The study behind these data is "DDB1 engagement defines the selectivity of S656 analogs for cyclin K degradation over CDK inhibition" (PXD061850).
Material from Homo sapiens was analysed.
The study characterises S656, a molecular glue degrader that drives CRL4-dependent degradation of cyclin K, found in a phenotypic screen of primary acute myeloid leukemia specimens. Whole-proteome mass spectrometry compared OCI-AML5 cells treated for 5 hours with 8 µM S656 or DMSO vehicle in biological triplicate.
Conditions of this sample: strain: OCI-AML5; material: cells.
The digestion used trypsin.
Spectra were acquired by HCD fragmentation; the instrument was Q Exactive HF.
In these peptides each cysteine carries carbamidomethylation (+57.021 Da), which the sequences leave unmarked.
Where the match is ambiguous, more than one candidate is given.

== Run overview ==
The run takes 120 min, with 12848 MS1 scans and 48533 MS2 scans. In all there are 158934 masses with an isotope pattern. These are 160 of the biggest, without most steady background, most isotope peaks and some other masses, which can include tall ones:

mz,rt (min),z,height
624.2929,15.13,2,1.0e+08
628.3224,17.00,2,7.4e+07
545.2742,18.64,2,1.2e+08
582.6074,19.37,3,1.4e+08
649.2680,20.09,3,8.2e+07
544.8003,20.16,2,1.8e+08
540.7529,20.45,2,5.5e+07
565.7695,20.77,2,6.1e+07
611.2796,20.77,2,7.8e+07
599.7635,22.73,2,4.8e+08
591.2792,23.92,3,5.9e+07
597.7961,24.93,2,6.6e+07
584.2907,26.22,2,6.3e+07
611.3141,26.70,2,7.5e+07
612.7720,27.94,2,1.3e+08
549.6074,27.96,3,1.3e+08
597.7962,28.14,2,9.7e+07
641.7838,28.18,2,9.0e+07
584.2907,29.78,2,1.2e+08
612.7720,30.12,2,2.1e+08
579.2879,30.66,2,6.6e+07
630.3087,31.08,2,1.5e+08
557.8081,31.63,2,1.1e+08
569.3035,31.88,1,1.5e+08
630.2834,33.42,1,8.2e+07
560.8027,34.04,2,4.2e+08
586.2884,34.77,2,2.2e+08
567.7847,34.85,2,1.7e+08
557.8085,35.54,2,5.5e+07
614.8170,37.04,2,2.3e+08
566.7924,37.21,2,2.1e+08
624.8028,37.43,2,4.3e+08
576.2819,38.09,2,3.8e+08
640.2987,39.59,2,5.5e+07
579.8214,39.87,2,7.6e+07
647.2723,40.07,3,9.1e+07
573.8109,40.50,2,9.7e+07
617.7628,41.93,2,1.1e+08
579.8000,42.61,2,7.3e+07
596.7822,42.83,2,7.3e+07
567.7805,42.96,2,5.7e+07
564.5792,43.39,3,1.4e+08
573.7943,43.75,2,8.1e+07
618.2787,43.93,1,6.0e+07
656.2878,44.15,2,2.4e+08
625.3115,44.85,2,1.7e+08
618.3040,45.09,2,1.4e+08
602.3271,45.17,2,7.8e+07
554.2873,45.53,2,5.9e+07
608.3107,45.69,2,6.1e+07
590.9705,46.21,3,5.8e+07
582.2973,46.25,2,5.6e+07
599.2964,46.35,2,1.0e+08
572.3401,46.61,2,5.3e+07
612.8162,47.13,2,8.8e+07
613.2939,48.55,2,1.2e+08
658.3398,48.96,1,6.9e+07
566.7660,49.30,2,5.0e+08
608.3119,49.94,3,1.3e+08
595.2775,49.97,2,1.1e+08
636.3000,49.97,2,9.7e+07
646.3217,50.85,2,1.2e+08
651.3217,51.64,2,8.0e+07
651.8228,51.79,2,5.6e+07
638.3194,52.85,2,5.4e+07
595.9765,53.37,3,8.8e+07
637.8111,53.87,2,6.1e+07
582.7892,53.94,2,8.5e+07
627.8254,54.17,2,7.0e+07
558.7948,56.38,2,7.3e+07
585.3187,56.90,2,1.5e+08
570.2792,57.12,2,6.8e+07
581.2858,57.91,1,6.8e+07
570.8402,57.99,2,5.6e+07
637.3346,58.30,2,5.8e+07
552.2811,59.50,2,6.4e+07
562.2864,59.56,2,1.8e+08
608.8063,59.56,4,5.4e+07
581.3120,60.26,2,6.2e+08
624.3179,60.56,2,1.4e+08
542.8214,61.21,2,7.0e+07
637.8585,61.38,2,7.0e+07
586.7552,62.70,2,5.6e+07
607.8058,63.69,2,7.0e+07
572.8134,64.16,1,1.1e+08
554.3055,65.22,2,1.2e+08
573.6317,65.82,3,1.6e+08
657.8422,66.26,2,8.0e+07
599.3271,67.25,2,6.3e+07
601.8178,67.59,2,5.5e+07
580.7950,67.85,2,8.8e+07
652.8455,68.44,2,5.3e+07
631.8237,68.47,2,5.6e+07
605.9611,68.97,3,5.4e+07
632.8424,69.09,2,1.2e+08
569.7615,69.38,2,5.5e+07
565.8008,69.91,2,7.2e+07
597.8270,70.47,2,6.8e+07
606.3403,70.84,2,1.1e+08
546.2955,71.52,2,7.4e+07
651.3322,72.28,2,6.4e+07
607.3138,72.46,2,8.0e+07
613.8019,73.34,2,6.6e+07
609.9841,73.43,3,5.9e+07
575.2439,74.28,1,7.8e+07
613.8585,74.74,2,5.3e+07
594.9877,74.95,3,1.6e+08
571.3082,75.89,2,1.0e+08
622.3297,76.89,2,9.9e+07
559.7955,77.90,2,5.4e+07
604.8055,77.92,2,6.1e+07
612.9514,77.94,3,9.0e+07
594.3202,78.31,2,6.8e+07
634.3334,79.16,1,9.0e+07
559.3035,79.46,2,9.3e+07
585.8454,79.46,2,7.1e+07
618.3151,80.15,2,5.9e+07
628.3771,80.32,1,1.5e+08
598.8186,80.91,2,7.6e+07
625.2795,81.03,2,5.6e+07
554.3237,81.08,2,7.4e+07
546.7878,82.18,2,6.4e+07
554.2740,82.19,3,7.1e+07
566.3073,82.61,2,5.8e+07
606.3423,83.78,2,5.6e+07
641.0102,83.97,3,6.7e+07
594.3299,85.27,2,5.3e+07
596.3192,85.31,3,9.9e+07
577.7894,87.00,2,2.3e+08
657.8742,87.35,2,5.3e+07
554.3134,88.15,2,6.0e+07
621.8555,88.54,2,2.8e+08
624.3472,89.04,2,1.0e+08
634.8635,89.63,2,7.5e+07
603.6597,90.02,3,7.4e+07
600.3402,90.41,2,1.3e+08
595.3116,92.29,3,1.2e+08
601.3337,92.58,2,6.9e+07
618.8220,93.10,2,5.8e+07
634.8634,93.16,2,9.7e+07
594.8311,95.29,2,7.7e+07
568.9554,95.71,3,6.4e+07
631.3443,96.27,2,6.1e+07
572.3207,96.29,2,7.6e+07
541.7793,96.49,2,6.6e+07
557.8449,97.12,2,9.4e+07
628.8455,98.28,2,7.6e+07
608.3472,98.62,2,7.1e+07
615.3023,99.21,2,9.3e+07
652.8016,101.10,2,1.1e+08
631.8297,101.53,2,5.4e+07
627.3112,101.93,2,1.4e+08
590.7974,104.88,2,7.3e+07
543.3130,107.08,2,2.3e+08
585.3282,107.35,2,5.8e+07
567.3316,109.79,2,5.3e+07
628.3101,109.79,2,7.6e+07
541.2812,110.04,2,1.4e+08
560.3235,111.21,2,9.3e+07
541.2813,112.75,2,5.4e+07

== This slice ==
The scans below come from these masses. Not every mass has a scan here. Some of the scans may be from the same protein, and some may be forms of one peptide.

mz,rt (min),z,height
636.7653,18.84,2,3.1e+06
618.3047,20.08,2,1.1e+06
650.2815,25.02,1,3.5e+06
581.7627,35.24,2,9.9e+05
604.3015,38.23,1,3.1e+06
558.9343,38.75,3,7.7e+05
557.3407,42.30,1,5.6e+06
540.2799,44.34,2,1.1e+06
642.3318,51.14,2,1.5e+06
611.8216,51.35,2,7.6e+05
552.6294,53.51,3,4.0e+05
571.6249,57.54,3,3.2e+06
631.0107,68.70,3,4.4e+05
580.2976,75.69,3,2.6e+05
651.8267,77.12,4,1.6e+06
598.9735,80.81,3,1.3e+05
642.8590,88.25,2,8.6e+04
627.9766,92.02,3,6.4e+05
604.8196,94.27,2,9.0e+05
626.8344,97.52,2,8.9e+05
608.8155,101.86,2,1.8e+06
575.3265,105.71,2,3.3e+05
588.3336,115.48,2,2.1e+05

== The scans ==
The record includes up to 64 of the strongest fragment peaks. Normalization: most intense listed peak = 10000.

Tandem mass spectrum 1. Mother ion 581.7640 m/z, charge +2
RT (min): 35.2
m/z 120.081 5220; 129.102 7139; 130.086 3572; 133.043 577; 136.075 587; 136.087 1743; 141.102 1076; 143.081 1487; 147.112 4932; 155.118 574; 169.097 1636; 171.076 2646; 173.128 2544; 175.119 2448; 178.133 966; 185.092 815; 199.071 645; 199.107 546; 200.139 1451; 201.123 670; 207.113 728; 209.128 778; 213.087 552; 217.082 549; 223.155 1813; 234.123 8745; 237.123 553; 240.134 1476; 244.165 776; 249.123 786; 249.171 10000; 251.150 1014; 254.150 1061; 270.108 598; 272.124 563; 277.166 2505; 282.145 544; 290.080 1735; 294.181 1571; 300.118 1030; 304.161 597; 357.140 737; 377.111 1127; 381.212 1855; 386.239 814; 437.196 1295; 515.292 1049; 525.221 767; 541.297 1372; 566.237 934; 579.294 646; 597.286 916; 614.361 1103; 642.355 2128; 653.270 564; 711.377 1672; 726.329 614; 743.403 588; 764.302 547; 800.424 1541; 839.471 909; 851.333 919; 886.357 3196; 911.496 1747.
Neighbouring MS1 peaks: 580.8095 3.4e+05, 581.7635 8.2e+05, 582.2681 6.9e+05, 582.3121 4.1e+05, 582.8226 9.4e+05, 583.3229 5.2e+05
Peak labels:
| m/z | ion |
|---|---|
| 147.112 | y1 +K |
| 294.181 | y2 +F |
| 381.212 | y3 +S |
| 597.286 | y5 +SE |
| 726.329 | y6 +E |
| 886.357 | y7 +C |
| 277.166 | b2 +(+26.02)-LH |
| 437.196 | b3 +C |
| 566.237 | b4 +E |
| 653.270 | b5 +S |
| 129.102 | y1-H2O |
| 130.086 | y1-NH3 |
| 764.302 | b6-H2O |
| 851.333 | b7-H2O |
| 249.171 | a2 |
| 377.111 | int. CES |
| 120.081 | immonium F |
| 133.043 | immonium C(cam) |
Top hit: (+26.02)-LHCESESFK
Estimated confidence: very likely, 85%
From: DNA-directed RNA polymerases I, II, and III subunit RPABC3 (POLR2H, P52434)

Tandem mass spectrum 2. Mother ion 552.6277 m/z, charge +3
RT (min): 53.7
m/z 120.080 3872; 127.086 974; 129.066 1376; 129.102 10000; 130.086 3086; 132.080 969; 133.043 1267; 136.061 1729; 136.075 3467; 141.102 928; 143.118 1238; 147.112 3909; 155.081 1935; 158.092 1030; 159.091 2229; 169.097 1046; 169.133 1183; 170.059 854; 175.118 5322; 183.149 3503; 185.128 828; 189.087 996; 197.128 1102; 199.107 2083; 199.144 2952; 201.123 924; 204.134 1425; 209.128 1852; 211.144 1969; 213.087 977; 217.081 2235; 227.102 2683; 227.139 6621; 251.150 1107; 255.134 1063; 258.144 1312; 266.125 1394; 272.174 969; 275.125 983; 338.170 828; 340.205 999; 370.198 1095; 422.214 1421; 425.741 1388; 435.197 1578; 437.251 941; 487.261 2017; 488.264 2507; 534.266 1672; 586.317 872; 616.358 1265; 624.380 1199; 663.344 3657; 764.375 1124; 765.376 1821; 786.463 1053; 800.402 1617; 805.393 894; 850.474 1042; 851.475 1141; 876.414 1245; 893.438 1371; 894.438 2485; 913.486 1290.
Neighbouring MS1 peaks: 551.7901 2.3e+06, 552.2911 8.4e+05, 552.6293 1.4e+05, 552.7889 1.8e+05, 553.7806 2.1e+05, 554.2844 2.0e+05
Peak labels:
| m/z | ion |
|---|---|
| 175.118 | y1 +R |
| 437.251 | y3 +YV |
| 663.344 | y5 +PE |
| 800.402 | y6 +H |
| 913.486 | y7 +L |
| 227.139 | b2 +(+26.02)-LS |
| 158.092 | y1-NH3 |
| 209.128 | b2-H2O |
| 338.170 | b3-H2O |
| 488.264 | b8-H2O++ |
| 199.144 | a2 |
| 136.075 | immonium Y |
Top hit: (+26.02)-LSEIHHLHPEYVR
Estimated confidence: very likely, 85%
From: Zinc finger CCCH-type antiviral protein 1 (ZC3HAV1, Q7Z2W4)

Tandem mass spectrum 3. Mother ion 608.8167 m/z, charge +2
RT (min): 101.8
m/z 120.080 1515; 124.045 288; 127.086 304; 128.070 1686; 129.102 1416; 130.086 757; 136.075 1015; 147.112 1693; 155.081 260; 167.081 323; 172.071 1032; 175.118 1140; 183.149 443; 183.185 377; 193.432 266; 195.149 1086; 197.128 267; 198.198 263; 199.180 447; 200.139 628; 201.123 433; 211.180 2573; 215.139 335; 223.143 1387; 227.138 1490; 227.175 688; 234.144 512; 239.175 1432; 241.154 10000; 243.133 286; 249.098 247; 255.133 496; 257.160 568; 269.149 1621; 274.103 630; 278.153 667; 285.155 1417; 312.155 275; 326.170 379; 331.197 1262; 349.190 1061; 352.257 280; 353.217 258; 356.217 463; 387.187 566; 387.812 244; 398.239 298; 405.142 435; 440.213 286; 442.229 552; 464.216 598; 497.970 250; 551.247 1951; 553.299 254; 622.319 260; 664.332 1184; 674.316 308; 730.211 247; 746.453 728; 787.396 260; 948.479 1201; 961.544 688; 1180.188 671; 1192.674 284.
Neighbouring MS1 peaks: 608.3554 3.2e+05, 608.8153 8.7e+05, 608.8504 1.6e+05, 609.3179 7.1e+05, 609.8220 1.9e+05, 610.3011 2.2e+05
Peak labels:
| m/z | ion |
|---|---|
| 147.112 | y1 +K |
| 278.153 | y2 +M |
| 349.190 | y3 +A |
| 464.216 | y4 +D |
| 551.247 | y5 +S |
| 664.332 | y6 +I |
| 948.479 | y9 +GNI |
| 269.149 | b2 +(+26.02)-EI |
| 326.170 | b3 +G |
| 440.213 | b4 +N |
| 553.299 | b5 +I |
| 129.102 | y1-H2O |
| 130.086 | y1-NH3 |
| 128.070 | a1 |
| 241.154 | a2 |
| 172.071 | int. GN |
| 199.180 | int. II-CO |
| 201.123 | int. IS |
| 227.175 | int. II |
| 274.103 | int. SDA |
| 285.155 | int. IGN |
| 387.187 | int. ISDA |
| 398.239 | int. IGNI |
| 405.142 | int. SDAM |
Top hit: (+26.02)-EIGNIISDAMK
Estimated confidence: very likely, 90%
From: 60 kDa heat shock protein, mitochondrial (HSPD1, P10809)

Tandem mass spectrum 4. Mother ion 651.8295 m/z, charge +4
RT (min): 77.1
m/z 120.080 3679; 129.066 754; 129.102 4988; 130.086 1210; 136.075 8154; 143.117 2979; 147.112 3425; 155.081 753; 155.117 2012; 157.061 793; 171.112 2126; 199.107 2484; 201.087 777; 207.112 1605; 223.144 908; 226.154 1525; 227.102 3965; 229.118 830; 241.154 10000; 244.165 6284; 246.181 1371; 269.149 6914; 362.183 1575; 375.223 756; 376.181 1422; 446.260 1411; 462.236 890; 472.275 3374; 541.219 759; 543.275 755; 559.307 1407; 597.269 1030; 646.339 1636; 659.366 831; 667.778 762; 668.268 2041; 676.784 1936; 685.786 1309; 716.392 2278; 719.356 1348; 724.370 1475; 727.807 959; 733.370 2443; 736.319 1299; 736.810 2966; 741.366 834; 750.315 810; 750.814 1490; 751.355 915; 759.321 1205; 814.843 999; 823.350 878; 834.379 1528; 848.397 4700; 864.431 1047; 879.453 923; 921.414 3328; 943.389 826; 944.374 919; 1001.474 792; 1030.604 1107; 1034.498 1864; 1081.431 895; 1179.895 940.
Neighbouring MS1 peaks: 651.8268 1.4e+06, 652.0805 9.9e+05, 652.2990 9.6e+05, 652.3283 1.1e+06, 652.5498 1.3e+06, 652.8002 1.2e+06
Peak labels:
| m/z | ion |
|---|---|
| 147.112 | y1 +K |
| 244.165 | y2 +P |
| 659.366 | y7 |
| 716.392 | y8 +G |
| 879.453 | y9 +Y |
| 155.117 | b1 +(+26.02)-K |
| 751.355 | b6 |
| 376.181 | b6++ |
| 864.431 | b7 +L |
| 129.102 | y1-H2O |
| 130.086 | y1-NH3 |
| 226.154 | y2-H2O |
| 597.269 | b5-NH3 |
| 136.075 | immonium Y |
Top hit: (+26.02)-KGEICHLLCKPEYAYGSAGSLPK
Estimated confidence: long shot, 35%
From: Peptidyl-prolyl cis-trans isomerase FKBP5 (FKBP5, Q13451), if the peptide is right

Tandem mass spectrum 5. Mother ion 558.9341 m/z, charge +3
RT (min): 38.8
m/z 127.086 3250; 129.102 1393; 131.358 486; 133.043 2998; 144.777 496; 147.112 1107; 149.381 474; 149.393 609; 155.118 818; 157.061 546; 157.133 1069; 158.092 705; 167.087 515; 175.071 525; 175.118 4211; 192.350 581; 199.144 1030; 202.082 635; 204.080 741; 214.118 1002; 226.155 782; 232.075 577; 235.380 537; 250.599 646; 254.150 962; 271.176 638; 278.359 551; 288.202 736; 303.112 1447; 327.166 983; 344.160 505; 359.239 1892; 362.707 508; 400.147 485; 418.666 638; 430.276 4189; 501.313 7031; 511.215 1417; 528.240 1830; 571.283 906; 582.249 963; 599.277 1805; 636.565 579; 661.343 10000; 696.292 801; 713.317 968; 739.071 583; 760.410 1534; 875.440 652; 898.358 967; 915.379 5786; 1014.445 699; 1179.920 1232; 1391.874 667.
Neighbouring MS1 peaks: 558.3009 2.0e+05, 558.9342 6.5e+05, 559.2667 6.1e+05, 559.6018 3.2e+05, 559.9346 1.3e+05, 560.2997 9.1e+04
Peak labels:
| m/z | ion |
|---|---|
| 175.118 | y1 +R |
| 288.202 | y2 +L |
| 359.239 | y3 +A |
| 430.276 | y4 +A |
| 501.313 | y5 +A |
| 661.343 | y6 +C |
| 760.410 | y7 +V |
| 875.440 | y8 +D |
| 155.118 | b1 +(+26.02)-K |
| 327.166 | b3 +GD |
| 528.240 | b5 +SN |
| 599.277 | b6 +A |
| 713.317 | b7 +N |
| 915.379 | b9 +SD |
| 1014.445 | b10 +V |
| 158.092 | y1-NH3 |
| 271.176 | y2-NH3 |
| 511.215 | b5-NH3 |
| 582.249 | b6-NH3 |
| 696.292 | b7-NH3 |
| 898.358 | b9-NH3 |
| 571.283 | a6 |
| 202.082 | int. SN |
| 204.080 | int. CA-CO |
| 214.118 | int. AAA |
| 232.075 | int. CA |
| 303.112 | int. CAA |
| 133.043 | immonium C(cam) |
Top hit: (+26.02)-KGDSNANSDVCAAALR
Estimated confidence: very likely, 85%
From: Proline-, glutamic acid- and leucine-rich protein 1 (PELP1, Q8IZL8)

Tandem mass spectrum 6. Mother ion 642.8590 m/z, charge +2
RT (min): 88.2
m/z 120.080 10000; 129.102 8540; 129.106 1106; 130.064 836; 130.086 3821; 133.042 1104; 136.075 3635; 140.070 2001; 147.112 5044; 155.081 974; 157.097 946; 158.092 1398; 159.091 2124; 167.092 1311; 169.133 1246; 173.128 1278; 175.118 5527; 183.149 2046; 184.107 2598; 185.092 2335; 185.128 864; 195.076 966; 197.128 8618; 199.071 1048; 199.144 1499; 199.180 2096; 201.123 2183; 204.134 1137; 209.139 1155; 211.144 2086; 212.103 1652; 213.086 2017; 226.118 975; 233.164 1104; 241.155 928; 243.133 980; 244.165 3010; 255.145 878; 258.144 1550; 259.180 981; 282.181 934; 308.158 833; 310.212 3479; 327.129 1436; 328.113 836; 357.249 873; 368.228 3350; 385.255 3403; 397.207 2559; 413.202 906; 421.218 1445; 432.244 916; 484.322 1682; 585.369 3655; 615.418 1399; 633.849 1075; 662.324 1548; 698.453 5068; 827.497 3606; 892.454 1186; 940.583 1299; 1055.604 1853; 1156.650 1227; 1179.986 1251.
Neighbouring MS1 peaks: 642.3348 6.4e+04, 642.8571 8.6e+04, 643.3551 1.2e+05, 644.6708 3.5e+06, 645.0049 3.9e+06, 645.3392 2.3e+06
Peak labels:
| m/z | ion |
|---|---|
| 175.118 | y1 +R |
| 385.255 | y3 +PI |
| 484.322 | y4 +V |
| 585.369 | y5 +T |
| 698.453 | y6 +I |
| 827.497 | y7 +E |
| 940.583 | y8 +L |
| 1055.604 | y9 +D |
| 1156.650 | y10 +T |
| 158.092 | y1-NH3 |
| 368.228 | y3-NH3 |
| 212.103 | b2-H2O |
| 213.086 | b2-NH3 |
| 327.129 | b3-H2O |
| 328.113 | b3-NH3 |
| 633.849 | parent-H2O++ |
| 310.212 | int. VPI |
Top hit: QTDLEITVPIR
Estimated confidence: near certain, 99%
From: Phosphoinositide 3-kinase adapter protein 1 (PIK3AP1, Q6ZUJ8)

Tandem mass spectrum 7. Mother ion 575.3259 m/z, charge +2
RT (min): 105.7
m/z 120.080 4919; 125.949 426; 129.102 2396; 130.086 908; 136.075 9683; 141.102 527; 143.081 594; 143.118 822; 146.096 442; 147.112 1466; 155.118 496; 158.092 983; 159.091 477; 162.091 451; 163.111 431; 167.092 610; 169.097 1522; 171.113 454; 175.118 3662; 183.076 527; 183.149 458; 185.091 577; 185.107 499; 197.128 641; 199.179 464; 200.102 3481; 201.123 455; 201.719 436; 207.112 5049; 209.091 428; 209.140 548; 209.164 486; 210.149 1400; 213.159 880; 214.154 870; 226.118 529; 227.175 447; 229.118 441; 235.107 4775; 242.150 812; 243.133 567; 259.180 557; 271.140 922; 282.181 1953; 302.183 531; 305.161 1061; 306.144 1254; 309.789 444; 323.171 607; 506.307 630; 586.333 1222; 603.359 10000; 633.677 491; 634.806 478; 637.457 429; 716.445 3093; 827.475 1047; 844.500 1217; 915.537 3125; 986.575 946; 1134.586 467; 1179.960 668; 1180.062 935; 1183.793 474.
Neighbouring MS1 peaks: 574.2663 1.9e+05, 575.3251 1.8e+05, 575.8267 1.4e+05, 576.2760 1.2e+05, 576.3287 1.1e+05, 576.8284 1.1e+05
Peak labels:
| m/z | ion |
|---|---|
| 175.118 | y1 +R |
| 506.307 | y4 +ALF |
| 603.359 | y5 +P |
| 302.183 | y5++ |
| 716.445 | y6 +L |
| 844.500 | y7 +Q |
| 915.537 | y8 +A |
| 986.575 | y9 +A |
| 235.107 | b2 +YA |
| 306.144 | b3 +A |
| 158.092 | y1-NH3 |
| 305.161 | y2-NH3 |
| 586.333 | y5-NH3 |
| 827.475 | y7-NH3 |
| 207.112 | a2 |
| 141.102 | int. PA-CO |
| 143.081 | int. AA |
| 169.097 | int. PA |
| 200.102 | int. AQ |
| 214.154 | int. QL-CO |
| 242.150 | int. QL |
| 271.140 | int. AAQ |
| 282.181 | int. LPA |
| 120.080 | immonium F |
| 136.075 | immonium Y |
Top hit: YAAQLPALFR
Estimated confidence: near certain, 99%
From: Proline-, glutamic acid- and leucine-rich protein 1 (PELP1, Q8IZL8)

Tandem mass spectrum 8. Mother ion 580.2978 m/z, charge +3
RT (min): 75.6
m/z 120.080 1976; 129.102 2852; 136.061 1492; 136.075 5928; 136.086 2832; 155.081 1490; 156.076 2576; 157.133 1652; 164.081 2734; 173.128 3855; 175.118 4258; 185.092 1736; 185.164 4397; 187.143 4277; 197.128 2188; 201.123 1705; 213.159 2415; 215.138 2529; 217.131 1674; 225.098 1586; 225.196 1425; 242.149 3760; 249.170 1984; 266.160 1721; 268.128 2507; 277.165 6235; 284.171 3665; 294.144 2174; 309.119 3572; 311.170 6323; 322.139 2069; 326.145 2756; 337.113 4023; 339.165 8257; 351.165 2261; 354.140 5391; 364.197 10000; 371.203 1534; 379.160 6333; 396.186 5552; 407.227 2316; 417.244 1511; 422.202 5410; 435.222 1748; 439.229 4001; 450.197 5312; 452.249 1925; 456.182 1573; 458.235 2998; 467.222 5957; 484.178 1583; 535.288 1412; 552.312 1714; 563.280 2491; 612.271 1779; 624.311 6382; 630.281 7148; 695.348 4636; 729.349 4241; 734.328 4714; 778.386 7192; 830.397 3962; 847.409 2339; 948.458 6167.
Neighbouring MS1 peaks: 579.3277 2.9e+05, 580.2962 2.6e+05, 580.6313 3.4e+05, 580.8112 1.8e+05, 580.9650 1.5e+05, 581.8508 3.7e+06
Peak labels:
| m/z | ion |
|---|---|
| 284.171 | y2 +HK |
| 371.203 | y3 +S |
| 458.235 | y4 +S |
| 630.281 | y6 +GD |
| 729.349 | y7 +V |
| 830.397 | y8 +T |
| 164.081 | b1 +(+26.02)-H |
| 277.165 | b2 +L |
| 364.197 | b3 +S |
| 624.311 | b5 +PY |
| 695.348 | b6 +A |
| 129.102 | y1-H2O |
| 266.160 | y2-H2O |
| 612.271 | y6-H2O |
| 778.386 | b7-H2O |
| 136.086 | a1 |
| 249.170 | a2 |
| 136.075 | immonium Y |
Top hit: (+26.02)-HLSPYATLTVGDSSHK
Estimated confidence: very likely, 85%
From: Extended synaptotagmin-1 (ESYT1, Q9BSJ8)

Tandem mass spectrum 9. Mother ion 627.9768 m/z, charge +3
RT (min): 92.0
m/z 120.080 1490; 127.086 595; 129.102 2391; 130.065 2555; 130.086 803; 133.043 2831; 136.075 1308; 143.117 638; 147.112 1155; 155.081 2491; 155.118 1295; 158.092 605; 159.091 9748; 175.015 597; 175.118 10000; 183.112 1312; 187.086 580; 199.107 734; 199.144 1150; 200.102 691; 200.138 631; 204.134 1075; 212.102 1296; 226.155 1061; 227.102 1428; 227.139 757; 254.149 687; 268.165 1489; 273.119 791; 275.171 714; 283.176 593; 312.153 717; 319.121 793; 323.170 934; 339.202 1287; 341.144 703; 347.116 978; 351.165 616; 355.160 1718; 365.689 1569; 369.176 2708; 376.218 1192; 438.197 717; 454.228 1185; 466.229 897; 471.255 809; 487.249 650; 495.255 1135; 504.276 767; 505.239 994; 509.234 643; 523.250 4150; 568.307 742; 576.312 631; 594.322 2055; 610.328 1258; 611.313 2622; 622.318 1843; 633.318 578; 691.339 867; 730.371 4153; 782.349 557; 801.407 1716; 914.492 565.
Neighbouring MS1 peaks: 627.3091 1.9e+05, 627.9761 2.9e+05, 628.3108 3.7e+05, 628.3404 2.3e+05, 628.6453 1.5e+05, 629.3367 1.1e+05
Peak labels:
| m/z | ion |
|---|---|
| 147.112 | y1 +K |
| 204.134 | y2 +G |
| 275.171 | y3 +A |
| 376.218 | y4 +T |
| 504.276 | y5 +Q |
| 633.318 | y6 +E |
| 730.371 | y7 +P |
| 365.689 | y7++ |
| 801.407 | y8 +A |
| 914.492 | y9 +L |
| 183.112 | b2 +(+26.02)-VG |
| 312.153 | b3 +E |
| 369.176 | b4 +G |
| 466.229 | b5 +P |
| 523.250 | b6 +G |
| 622.318 | b7 +V |
| 782.349 | b8 +C |
| 129.102 | y1-H2O |
| 130.086 | y1-NH3 |
| 487.249 | y5-NH3 |
| 351.165 | b4-H2O |
| 505.239 | b6-H2O |
| 155.118 | a2 |
| 495.255 | a6 |
| 594.322 | a7 |
| 127.086 | int. GP-CO |
| 155.081 | int. GP |
| 199.107 | int. PE-CO |
| 212.102 | int. GPG |
| 227.102 | int. PE |
| 254.149 | int. PGV |
| 319.121 | int. CW-CO |
| 341.144 | int. GEGP |
| 347.116 | int. CW |
| 355.160 | int. PEQ |
| 133.043 | immonium C(cam) |
| 159.091 | immonium W |
Top hit: (+26.02)-VGEGPGVCWLAPEQTAGK
Estimated confidence: very likely, 90%
From: Aminopeptidase B (RNPEP, Q9H4A4)

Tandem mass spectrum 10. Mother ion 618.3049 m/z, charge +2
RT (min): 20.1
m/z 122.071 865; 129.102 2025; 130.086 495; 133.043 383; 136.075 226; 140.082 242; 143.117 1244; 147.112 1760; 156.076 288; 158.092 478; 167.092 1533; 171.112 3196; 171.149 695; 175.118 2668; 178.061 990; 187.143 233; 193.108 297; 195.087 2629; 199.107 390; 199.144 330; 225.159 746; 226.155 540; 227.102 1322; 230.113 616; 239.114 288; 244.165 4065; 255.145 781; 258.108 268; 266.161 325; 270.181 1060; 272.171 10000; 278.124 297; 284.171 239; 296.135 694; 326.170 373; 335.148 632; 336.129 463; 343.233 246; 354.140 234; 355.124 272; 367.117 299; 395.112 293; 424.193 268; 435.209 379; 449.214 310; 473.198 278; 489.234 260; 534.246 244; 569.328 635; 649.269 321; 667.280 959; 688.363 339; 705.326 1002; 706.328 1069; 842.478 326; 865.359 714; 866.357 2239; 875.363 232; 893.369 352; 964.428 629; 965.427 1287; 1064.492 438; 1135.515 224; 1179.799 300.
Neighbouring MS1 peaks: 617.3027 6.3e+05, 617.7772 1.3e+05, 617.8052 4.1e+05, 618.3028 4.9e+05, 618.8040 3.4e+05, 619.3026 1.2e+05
Peak labels:
| m/z | ion |
|---|---|
| 147.112 | y1 +K |
| 244.165 | y2 +P |
| 343.233 | y3 +V |
| 569.328 | y5 +PE |
| 195.087 | b2 +GH |
| 296.135 | b3 +T |
| 424.193 | b4 +Q |
| 667.280 | b6 +QD |
| 893.369 | b8 +PE |
| 129.102 | y1-H2O |
| 130.086 | y1-NH3 |
| 226.155 | y2-H2O |
| 278.124 | b3-H2O |
| 534.246 | b5-H2O |
| 649.269 | b6-H2O |
| 875.363 | b8-H2O |
| 167.092 | a2 |
| 326.170 | int. PEV |
| 473.198 | int. TQQD |
Top hit: GHTQQDPEVPK
Estimated confidence: near certain, 99%
From: Interferon-induced 35 kDa protein (IFI35, P80217)
Probable second peptide in the scan: VAVVCSSNQNR/2 at m/z 617.30, with b2 171.112, y1 175.118, b3 270.181, y6 705.326, y7 865.359, y8 964.428

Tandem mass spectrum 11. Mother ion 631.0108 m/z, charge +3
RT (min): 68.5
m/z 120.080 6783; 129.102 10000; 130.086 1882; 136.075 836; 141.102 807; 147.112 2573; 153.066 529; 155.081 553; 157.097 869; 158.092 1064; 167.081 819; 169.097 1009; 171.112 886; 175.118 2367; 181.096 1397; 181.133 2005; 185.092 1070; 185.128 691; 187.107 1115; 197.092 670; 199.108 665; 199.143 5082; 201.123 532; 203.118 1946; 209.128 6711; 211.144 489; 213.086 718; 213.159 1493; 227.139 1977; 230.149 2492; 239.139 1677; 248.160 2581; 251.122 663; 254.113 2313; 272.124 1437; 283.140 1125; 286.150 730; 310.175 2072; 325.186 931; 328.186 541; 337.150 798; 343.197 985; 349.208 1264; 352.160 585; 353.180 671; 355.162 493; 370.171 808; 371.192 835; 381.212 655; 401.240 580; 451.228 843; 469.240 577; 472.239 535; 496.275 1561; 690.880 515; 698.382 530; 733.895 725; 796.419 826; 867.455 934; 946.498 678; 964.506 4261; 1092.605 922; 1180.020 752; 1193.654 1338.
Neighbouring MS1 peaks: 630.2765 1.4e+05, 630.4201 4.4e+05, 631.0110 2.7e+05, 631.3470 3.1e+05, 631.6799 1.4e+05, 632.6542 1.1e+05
Peak labels:
| m/z | ion |
|---|---|
| 147.112 | y1 +K |
| 248.160 | y2 +T |
| 349.208 | y3 +T |
| 496.275 | y4 +F |
| 796.419 | y7 +NSV |
| 867.455 | y8 +A |
| 964.506 | y9 +P |
| 1092.605 | y10 +K |
| 1193.654 | y11 +T |
| 733.895 | y14++ +SSV |
| 227.139 | b2 +(+26.02)-LS |
| 328.186 | b3 +T |
| 129.102 | y1-H2O |
| 130.086 | y1-NH3 |
| 230.149 | y2-H2O |
| 946.498 | y9-H2O |
| 209.128 | b2-H2O |
| 310.175 | b3-H2O |
| 199.143 | a2 |
| 141.102 | int. PA-CO |
| 157.097 | int. PS-CO |
| 167.081 | int. PS-H2O |
| 169.097 | int. PA |
| 171.112 | int. TP-CO |
| 181.096 | int. TP-H2O |
| 185.092 | int. PS |
| 187.107 | int. SV |
| 199.108 | int. TP |
| 201.123 | int. VT |
| 254.113 | int. PSS-H2O |
| 272.124 | int. PSS |
| 283.140 | int. PAN |
| 370.171 | int. PANS |
| 371.192 | int. PSSV |
| 469.240 | int. PANSV |
| 472.239 | int. PSSVT |
| 120.080 | immonium F |
Top hit: (+26.02)-LSTPSSVTKPANSVFTTK
Estimated confidence: very likely, 90%
From: Zinc finger CCCH-type antiviral protein 1 (ZC3HAV1, Q7Z2W4)

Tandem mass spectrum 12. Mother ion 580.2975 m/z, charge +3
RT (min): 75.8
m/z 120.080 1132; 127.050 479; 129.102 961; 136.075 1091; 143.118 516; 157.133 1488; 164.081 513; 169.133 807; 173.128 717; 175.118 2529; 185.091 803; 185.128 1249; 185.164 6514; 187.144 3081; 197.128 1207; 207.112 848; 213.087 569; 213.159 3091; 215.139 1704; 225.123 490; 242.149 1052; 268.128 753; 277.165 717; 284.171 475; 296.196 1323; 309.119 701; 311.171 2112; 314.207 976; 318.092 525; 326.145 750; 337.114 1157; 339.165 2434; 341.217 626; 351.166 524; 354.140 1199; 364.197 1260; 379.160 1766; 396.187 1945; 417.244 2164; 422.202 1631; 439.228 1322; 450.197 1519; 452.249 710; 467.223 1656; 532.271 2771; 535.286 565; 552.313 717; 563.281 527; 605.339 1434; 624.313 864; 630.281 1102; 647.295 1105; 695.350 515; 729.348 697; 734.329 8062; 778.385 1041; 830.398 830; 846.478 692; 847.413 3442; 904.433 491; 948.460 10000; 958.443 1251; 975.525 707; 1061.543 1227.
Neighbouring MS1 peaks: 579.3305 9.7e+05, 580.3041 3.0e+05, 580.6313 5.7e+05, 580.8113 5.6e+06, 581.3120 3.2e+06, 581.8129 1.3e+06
Peak labels:
| m/z | ion |
|---|---|
| 284.171 | y2 +HK |
| 630.281 | y6 |
| 729.348 | y7 +V |
| 830.398 | y8 +T |
| 164.081 | b1 +(+26.02)-H |
| 277.165 | b2 +L |
| 364.197 | b3 +S |
| 624.313 | b5 +PY |
| 695.350 | b6 +A |
| 129.102 | y1-H2O |
| 778.385 | b7-H2O |
| 136.075 | immonium Y |
Top hit: (+26.02)-HLSPYATLTVGDSSHK
Estimated confidence: toss-up, 40%
From: Extended synaptotagmin-1 (ESYT1, Q9BSJ8), if the peptide is right

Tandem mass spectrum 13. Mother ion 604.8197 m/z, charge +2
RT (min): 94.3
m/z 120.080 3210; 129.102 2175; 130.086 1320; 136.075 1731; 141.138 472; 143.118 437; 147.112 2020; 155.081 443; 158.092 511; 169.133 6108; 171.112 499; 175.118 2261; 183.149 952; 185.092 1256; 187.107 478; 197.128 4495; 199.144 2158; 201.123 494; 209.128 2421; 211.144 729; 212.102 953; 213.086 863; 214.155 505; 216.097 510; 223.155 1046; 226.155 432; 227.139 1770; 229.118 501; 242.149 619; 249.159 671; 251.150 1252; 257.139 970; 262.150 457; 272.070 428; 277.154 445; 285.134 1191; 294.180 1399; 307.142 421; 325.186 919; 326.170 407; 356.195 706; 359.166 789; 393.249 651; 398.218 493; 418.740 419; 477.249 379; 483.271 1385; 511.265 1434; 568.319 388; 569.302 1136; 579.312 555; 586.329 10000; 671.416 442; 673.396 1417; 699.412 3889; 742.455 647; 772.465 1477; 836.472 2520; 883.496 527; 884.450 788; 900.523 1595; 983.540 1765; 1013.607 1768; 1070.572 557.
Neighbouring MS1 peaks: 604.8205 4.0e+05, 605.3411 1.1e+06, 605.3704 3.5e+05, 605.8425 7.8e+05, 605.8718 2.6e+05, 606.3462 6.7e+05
Peak labels:
| m/z | ion |
|---|---|
| 147.112 | y1 +K |
| 294.180 | y2 +F |
| 393.249 | y3 +V |
| 579.312 | y5 +GE |
| 884.450 | y8 +GTF |
| 197.128 | b2 +(+26.02)-IG |
| 325.186 | b3 +Q |
| 129.102 | y1-H2O |
| 130.086 | y1-NH3 |
| 277.154 | y2-NH3 |
| 169.133 | a2 |
| 120.080 | immonium F |
Top hit: (+26.02)-IGQGTFGEVFK
Estimated confidence: very likely, 85%
From: Cyclin-dependent kinase 9 (CDK9, P50750)

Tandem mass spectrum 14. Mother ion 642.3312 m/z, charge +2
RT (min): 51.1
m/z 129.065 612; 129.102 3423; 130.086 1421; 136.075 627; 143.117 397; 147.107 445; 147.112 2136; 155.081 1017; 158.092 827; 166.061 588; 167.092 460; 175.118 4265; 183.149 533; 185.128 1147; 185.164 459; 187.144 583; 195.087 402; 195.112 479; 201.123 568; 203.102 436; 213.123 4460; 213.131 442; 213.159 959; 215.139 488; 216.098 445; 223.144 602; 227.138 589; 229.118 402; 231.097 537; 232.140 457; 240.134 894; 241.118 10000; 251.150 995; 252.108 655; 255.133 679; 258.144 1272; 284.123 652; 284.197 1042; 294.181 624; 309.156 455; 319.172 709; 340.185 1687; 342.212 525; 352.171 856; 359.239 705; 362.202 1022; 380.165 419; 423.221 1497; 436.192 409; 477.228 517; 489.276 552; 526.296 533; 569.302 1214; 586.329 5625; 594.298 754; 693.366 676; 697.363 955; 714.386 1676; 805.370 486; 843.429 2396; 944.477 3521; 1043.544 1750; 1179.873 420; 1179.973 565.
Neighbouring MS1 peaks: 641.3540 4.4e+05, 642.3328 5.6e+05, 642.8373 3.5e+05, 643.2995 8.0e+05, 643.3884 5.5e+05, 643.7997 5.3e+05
Peak labels:
| m/z | ion |
|---|---|
| 175.118 | y1 +R |
| 232.140 | y2 +G |
| 319.172 | y3 +S |
| 489.276 | y5 +GL |
| 586.329 | y6 +P |
| 714.386 | y7 +Q |
| 843.429 | y8 +E |
| 944.477 | y9 +T |
| 1043.544 | y10 +V |
| 241.118 | b2 +(+26.02)-VD |
| 340.185 | b3 +V |
| 158.092 | y1-NH3 |
| 569.302 | y6-NH3 |
| 697.363 | y7-NH3 |
| 423.221 | b4-H2O |
| 213.123 | a2 |
| 155.081 | int. PG |
| 201.123 | int. VT |
| 203.102 | int. TE-CO |
| 231.097 | int. TE |
| 240.134 | int. GLS-H2O |
| 258.144 | int. GLS |
Top hit: (+26.02)-VDVTEQPGLSGR
Estimated confidence: very likely, 85%
From: Thioredoxin-related transmembrane protein 1 (TMX1, Q9H3N1)

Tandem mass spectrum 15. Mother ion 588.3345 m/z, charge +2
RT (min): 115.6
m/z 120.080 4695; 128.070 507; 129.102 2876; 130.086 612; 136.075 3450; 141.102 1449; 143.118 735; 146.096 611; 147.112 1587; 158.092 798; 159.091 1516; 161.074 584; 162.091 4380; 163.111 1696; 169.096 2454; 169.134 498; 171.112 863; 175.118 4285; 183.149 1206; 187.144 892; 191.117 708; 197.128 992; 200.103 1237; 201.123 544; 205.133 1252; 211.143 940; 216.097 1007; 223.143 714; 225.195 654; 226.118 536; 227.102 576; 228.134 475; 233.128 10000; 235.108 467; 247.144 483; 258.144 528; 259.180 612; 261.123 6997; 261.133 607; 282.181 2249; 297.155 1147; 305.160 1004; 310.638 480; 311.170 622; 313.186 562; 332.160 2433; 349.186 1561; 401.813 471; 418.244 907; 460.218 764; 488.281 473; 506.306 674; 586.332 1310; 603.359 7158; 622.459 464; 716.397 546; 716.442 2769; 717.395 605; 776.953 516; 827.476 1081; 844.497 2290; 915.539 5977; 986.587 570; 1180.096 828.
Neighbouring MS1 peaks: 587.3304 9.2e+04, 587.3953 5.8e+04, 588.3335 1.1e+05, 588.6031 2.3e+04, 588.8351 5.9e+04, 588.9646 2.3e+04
Compared with scan 7, the neutral mass is about 26.02 Da heavier. Shared peaks include that scan's y1, y4, y5, y6, y7 and y8. Moved by the same mass: scan 7's b2 to 261.123, b3 to 332.160.
Peak labels:
| m/z | ion |
|---|---|
| 175.118 | y1 +R |
| 506.306 | y4 +ALF |
| 603.359 | y5 +P |
| 716.442 | y6 +L |
| 844.497 | y7 +Q |
| 915.539 | y8 +A |
| 261.123 | b2 +(+26.02)-YA |
| 332.160 | b3 +A |
| 460.218 | b4 +Q |
| 158.092 | y1-NH3 |
| 305.160 | y2-NH3 |
| 418.244 | y3-NH3 |
| 586.332 | y5-NH3 |
| 827.476 | y7-NH3 |
| 162.091 | a1 |
| 233.128 | a2 |
| 141.102 | int. PA-CO |
| 169.096 | int. PA |
| 183.149 | int. LP-CO |
| 200.103 | int. AQ |
| 211.143 | int. LP |
| 282.181 | int. LPA |
| 313.186 | int. AQL |
| 120.080 | immonium F |
| 136.075 | immonium Y |
Top hit: (+26.02)-YAAQLPALFR
Estimated confidence: very likely, 85%
From: Proline-, glutamic acid- and leucine-rich protein 1 (PELP1, Q8IZL8)

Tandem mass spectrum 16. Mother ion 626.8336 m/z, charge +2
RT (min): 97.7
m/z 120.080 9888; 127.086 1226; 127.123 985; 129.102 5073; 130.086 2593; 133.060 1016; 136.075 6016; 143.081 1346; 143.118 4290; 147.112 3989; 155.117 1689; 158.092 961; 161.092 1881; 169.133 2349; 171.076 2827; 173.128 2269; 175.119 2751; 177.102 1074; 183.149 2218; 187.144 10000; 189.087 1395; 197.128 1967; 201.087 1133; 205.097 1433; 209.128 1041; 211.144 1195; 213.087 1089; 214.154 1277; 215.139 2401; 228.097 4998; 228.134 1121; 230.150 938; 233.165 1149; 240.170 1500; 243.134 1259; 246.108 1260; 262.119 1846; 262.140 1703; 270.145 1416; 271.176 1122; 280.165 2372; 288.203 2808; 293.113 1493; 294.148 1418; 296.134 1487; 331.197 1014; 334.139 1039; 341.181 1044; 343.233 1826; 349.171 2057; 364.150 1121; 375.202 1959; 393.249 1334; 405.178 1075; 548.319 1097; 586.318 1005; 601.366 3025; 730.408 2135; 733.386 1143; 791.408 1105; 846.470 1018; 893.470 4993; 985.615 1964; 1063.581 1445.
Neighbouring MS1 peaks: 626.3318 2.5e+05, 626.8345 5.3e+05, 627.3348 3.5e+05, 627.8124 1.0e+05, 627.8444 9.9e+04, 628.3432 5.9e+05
Peak labels:
| m/z | ion |
|---|---|
| 147.112 | y1 +K |
| 262.140 | y2 +D |
| 349.171 | y3 +S |
| 155.117 | b1 +(+26.02)-K |
| 270.145 | b2 +D |
| 791.408 | b6 |
| 129.102 | y1-H2O |
| 130.086 | y1-NH3 |
| 127.123 | a1 |
| 120.080 | immonium F |
Top hit: (+26.02)-KDFINFISDK
Estimated confidence: toss-up, 55%
From: Thioredoxin-related transmembrane protein 1 (TMX1, Q9H3N1), if the peptide is right

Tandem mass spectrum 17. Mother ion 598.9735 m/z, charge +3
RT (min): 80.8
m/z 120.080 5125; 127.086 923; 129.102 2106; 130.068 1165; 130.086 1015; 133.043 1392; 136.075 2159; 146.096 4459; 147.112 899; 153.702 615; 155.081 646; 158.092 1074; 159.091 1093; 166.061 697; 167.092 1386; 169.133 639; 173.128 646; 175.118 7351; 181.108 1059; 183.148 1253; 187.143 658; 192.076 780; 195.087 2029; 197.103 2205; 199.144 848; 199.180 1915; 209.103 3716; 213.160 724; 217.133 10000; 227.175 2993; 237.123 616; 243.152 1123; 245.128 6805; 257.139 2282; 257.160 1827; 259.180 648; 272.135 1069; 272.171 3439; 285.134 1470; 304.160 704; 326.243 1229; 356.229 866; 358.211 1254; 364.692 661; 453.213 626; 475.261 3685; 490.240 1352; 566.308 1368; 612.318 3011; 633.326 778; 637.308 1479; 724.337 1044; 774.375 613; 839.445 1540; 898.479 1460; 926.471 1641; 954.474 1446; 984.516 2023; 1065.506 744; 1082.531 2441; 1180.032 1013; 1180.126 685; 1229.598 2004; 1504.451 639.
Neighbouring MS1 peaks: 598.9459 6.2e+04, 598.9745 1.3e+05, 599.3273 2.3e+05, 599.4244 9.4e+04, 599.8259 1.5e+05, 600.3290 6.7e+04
Peak labels:
| m/z | ion |
|---|---|
| 175.118 | y1 +R |
| 475.261 | y4 +SVN |
| 612.318 | y5 +H |
| 839.445 | y7 +NL |
| 954.474 | y8 +D |
| 1082.531 | y9 +Q |
| 1229.598 | y10 +F |
| 245.128 | b2 +(+26.02)-AF |
| 358.211 | b3 +I |
| 566.308 | b5 +AH |
| 158.092 | y1-NH3 |
| 272.135 | y2-NH3 |
| 1065.506 | y9-NH3 |
| 217.133 | a2 |
| 181.108 | int. AH-CO |
| 209.103 | int. AH |
| 257.139 | int. HF-CO |
| 285.134 | int. HF |
| 120.080 | immonium F |
Top hit: (+26.02)-AFIAHFQDNLHSVNR
Estimated confidence: very likely, 90%
From: Mediator of RNA polymerase II transcription subunit 27 (MED27, Q6P2C8)

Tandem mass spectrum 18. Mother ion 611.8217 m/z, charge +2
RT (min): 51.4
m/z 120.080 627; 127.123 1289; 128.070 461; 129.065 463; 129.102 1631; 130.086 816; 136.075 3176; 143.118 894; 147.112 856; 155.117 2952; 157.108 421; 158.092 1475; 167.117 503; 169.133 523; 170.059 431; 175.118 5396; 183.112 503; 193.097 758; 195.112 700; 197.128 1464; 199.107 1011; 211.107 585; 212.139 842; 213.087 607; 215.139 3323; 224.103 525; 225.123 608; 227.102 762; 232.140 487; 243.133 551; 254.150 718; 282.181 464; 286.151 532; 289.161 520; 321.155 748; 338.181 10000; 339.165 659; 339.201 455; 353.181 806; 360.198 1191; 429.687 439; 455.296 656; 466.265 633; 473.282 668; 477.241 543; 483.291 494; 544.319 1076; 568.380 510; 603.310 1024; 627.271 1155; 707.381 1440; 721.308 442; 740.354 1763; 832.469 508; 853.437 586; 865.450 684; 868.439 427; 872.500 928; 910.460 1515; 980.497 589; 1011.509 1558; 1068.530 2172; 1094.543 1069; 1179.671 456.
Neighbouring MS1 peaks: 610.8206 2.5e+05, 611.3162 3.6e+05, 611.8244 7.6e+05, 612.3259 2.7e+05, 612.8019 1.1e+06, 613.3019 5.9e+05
Peak labels:
| m/z | ion |
|---|---|
| 175.118 | y1 +R |
| 338.181 | y2 +Y |
| 627.271 | y5 +SSD |
| 740.354 | y6 +L |
| 853.437 | y7 +L |
| 910.460 | y8 +G |
| 1011.509 | y9 +T |
| 1068.530 | y10 +G |
| 155.117 | b1 +(+26.02)-K |
| 212.139 | b2 +G |
| 483.291 | b5 +TGL |
| 157.108 | y1-H2O |
| 158.092 | y1-NH3 |
| 321.155 | y2-NH3 |
| 195.112 | b2-NH3 |
| 353.181 | b4-NH3 |
| 466.265 | b5-NH3 |
| 868.439 | b9-NH3 |
| 127.123 | a1 |
| 455.296 | a5 |
| 603.310 | parent-NH3++ |
| 136.075 | immonium Y |
Top hit: (+26.02)-KGTGLLSSDYR
Estimated confidence: very likely, 90%
From: Zinc finger CCCH-type antiviral protein 1 (ZC3HAV1, Q7Z2W4)

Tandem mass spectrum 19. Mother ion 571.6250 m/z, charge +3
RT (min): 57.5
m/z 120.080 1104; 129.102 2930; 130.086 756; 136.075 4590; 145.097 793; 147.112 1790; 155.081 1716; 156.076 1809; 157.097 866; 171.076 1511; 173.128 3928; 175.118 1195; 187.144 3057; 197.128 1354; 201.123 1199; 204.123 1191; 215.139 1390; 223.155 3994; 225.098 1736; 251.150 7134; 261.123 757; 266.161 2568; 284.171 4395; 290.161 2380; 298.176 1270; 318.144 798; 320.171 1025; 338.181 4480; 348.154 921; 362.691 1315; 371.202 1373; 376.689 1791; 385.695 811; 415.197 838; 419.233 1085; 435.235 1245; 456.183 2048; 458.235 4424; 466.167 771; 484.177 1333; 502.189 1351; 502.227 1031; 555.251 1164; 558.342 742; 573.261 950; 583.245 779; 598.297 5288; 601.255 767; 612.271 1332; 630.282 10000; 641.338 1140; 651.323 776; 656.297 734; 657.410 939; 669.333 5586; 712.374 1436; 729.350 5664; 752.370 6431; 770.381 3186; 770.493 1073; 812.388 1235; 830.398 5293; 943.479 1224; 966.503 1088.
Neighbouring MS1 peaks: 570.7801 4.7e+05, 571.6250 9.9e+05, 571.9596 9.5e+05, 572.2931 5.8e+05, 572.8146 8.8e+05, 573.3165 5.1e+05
Against scan 8, the neutral mass is about 26.02 Da lighter. Shared peaks include scan 8's y2, y3, y4, y6, y7 and y8. Moved by the same mass: that scan's b2 to 251.150, b3 to 338.181, b5 to 598.297, b6 to 669.333.
Peak labels:
| m/z | ion |
|---|---|
| 147.112 | y1 +K |
| 284.171 | y2 +H |
| 371.202 | y3 +S |
| 458.235 | y4 +S |
| 573.261 | y5 +D |
| 630.282 | y6 +G |
| 729.350 | y7 +V |
| 830.398 | y8 +T |
| 943.479 | y9 +L |
| 251.150 | b2 +HL |
| 338.181 | b3 +S |
| 435.235 | b4 +P |
| 598.297 | b5 +Y |
| 669.333 | b6 +A |
| 770.381 | b7 +T |
| 385.695 | b7++ |
| 129.102 | y1-H2O |
| 130.086 | y1-NH3 |
| 266.161 | y2-H2O |
| 555.251 | y5-H2O |
| 612.271 | y6-H2O |
| 812.388 | y8-H2O |
| 320.171 | b3-H2O |
| 651.323 | b6-H2O |
| 752.370 | b7-H2O |
| 376.689 | b7-H2O++ |
| 966.503 | b9-H2O |
| 223.155 | a2 |
| 641.338 | a6 |
| 157.097 | int. VG |
| 173.128 | int. LS-CO |
| 187.144 | int. TL-CO |
| 197.128 | int. TL-H2O |
| 201.123 | int. LS |
| 215.139 | int. TL |
| 225.098 | int. SH |
| 261.123 | int. PY |
| 298.176 | int. LSP |
| 348.154 | int. SPY |
| 136.075 | immonium Y |
Top hit: HLSPYATLTVGDSSHK
Estimated confidence: near certain, 99%
From: Extended synaptotagmin-1 (ESYT1, Q9BSJ8)

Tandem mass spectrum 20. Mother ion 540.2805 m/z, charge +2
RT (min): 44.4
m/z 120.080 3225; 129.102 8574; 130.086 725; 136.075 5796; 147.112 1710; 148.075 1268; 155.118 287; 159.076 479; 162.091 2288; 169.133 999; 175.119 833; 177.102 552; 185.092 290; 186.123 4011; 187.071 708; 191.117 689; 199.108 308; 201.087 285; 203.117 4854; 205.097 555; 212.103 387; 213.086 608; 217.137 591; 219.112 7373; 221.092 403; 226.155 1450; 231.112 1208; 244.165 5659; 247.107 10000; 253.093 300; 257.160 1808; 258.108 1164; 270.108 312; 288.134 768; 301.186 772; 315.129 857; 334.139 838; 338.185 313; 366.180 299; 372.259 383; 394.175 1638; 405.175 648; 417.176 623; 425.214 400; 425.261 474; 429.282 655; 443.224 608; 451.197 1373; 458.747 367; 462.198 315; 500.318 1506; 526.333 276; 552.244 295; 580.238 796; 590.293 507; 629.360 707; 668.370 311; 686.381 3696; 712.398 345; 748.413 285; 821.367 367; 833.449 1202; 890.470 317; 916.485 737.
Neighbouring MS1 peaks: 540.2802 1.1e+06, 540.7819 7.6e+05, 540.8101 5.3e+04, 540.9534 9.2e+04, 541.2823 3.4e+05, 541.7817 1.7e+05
Peak labels:
| m/z | ion |
|---|---|
| 147.112 | y1 +K |
| 244.165 | y2 +P |
| 372.259 | y3 +K |
| 429.282 | y4 +G |
| 500.318 | y5 +A |
| 629.360 | y6 +E |
| 686.381 | y7 +G |
| 833.449 | y8 +F |
| 890.470 | y9 +G |
| 247.107 | b2 +(+26.02)-YG |
| 394.175 | b3 +F |
| 451.197 | b4 +G |
| 580.238 | b5 +E |
| 129.102 | y1-H2O |
| 130.086 | y1-NH3 |
| 226.155 | y2-H2O |
| 668.370 | y7-H2O |
| 162.091 | a1 |
| 219.112 | a2 |
| 366.180 | a3 |
| 552.244 | a5 |
| 159.076 | int. GE-CO |
| 177.102 | int. GF-CO |
| 186.123 | int. GK |
| 187.071 | int. GE |
| 201.087 | int. EA |
| 205.097 | int. GF |
| 257.160 | int. AGK |
| 258.108 | int. GEA |
| 315.129 | int. GEAG |
| 334.139 | int. FGE |
| 405.175 | int. FGEA |
| 120.080 | immonium F |
| 136.075 | immonium Y |
Top hit: (+26.02)-YGFGEAGKPK
Estimated confidence: very likely, 85%
From: Peptidyl-prolyl cis-trans isomerase FKBP5 (FKBP5, Q13451)

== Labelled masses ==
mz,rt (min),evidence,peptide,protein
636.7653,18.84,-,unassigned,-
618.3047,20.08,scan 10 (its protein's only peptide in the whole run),GHTQQDPEVPK,IFI35 (rests on one peptide)
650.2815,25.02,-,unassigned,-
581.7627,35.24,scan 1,(+26.02)-LHCESESFK,POLR2H
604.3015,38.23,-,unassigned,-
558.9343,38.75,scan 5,(+26.02)-KGDSNANSDVCAAALR,PELP1
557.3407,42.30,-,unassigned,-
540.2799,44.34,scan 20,(+26.02)-YGFGEAGKPK,FKBP5
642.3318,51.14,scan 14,(+26.02)-VDVTEQPGLSGR,TMX1
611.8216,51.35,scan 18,(+26.02)-KGTGLLSSDYR,ZC3HAV1
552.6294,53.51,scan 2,(+26.02)-LSEIHHLHPEYVR,ZC3HAV1
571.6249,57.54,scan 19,HLSPYATLTVGDSSHK,ESYT1
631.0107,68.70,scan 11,(+26.02)-LSTPSSVTKPANSVFTTK,ZC3HAV1
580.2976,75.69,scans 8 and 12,(+26.02)-HLSPYATLTVGDSSHK,ESYT1
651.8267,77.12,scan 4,(+26.02)-KGEICHLLCKPEYAYGSAGSLPK (only a guess),"FKBP5, if the peptide is right"
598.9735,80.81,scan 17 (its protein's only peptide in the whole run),(+26.02)-AFIAHFQDNLHSVNR,MED27 (rests on one peptide)
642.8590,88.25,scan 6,QTDLEITVPIR,PIK3AP1
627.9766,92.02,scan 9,(+26.02)-VGEGPGVCWLAPEQTAGK,RNPEP
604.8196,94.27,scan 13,(+26.02)-IGQGTFGEVFK,CDK9
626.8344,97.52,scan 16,(+26.02)-KDFINFISDK (uncertain),"TMX1, if the peptide is right"
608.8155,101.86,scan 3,(+26.02)-EIGNIISDAMK,HSPD1
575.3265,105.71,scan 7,YAAQLPALFR,PELP1
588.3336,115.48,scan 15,(+26.02)-YAAQLPALFR,PELP1

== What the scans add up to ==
- Scans 2, 11 and 18: 3 peptides of Zinc finger CCCH-type antiviral protein 1 (ZC3HAV1, Q7Z2W4). These scans cover residues 401-411, 589-606 and 730-742 of its 902 residues.
- Scans 5, 7 and 15: 2 peptides of Proline-, glutamic acid- and leucine-rich protein 1 (PELP1, Q8IZL8). These scans cover residues 161-170 and 512-527 of its 1130 residues.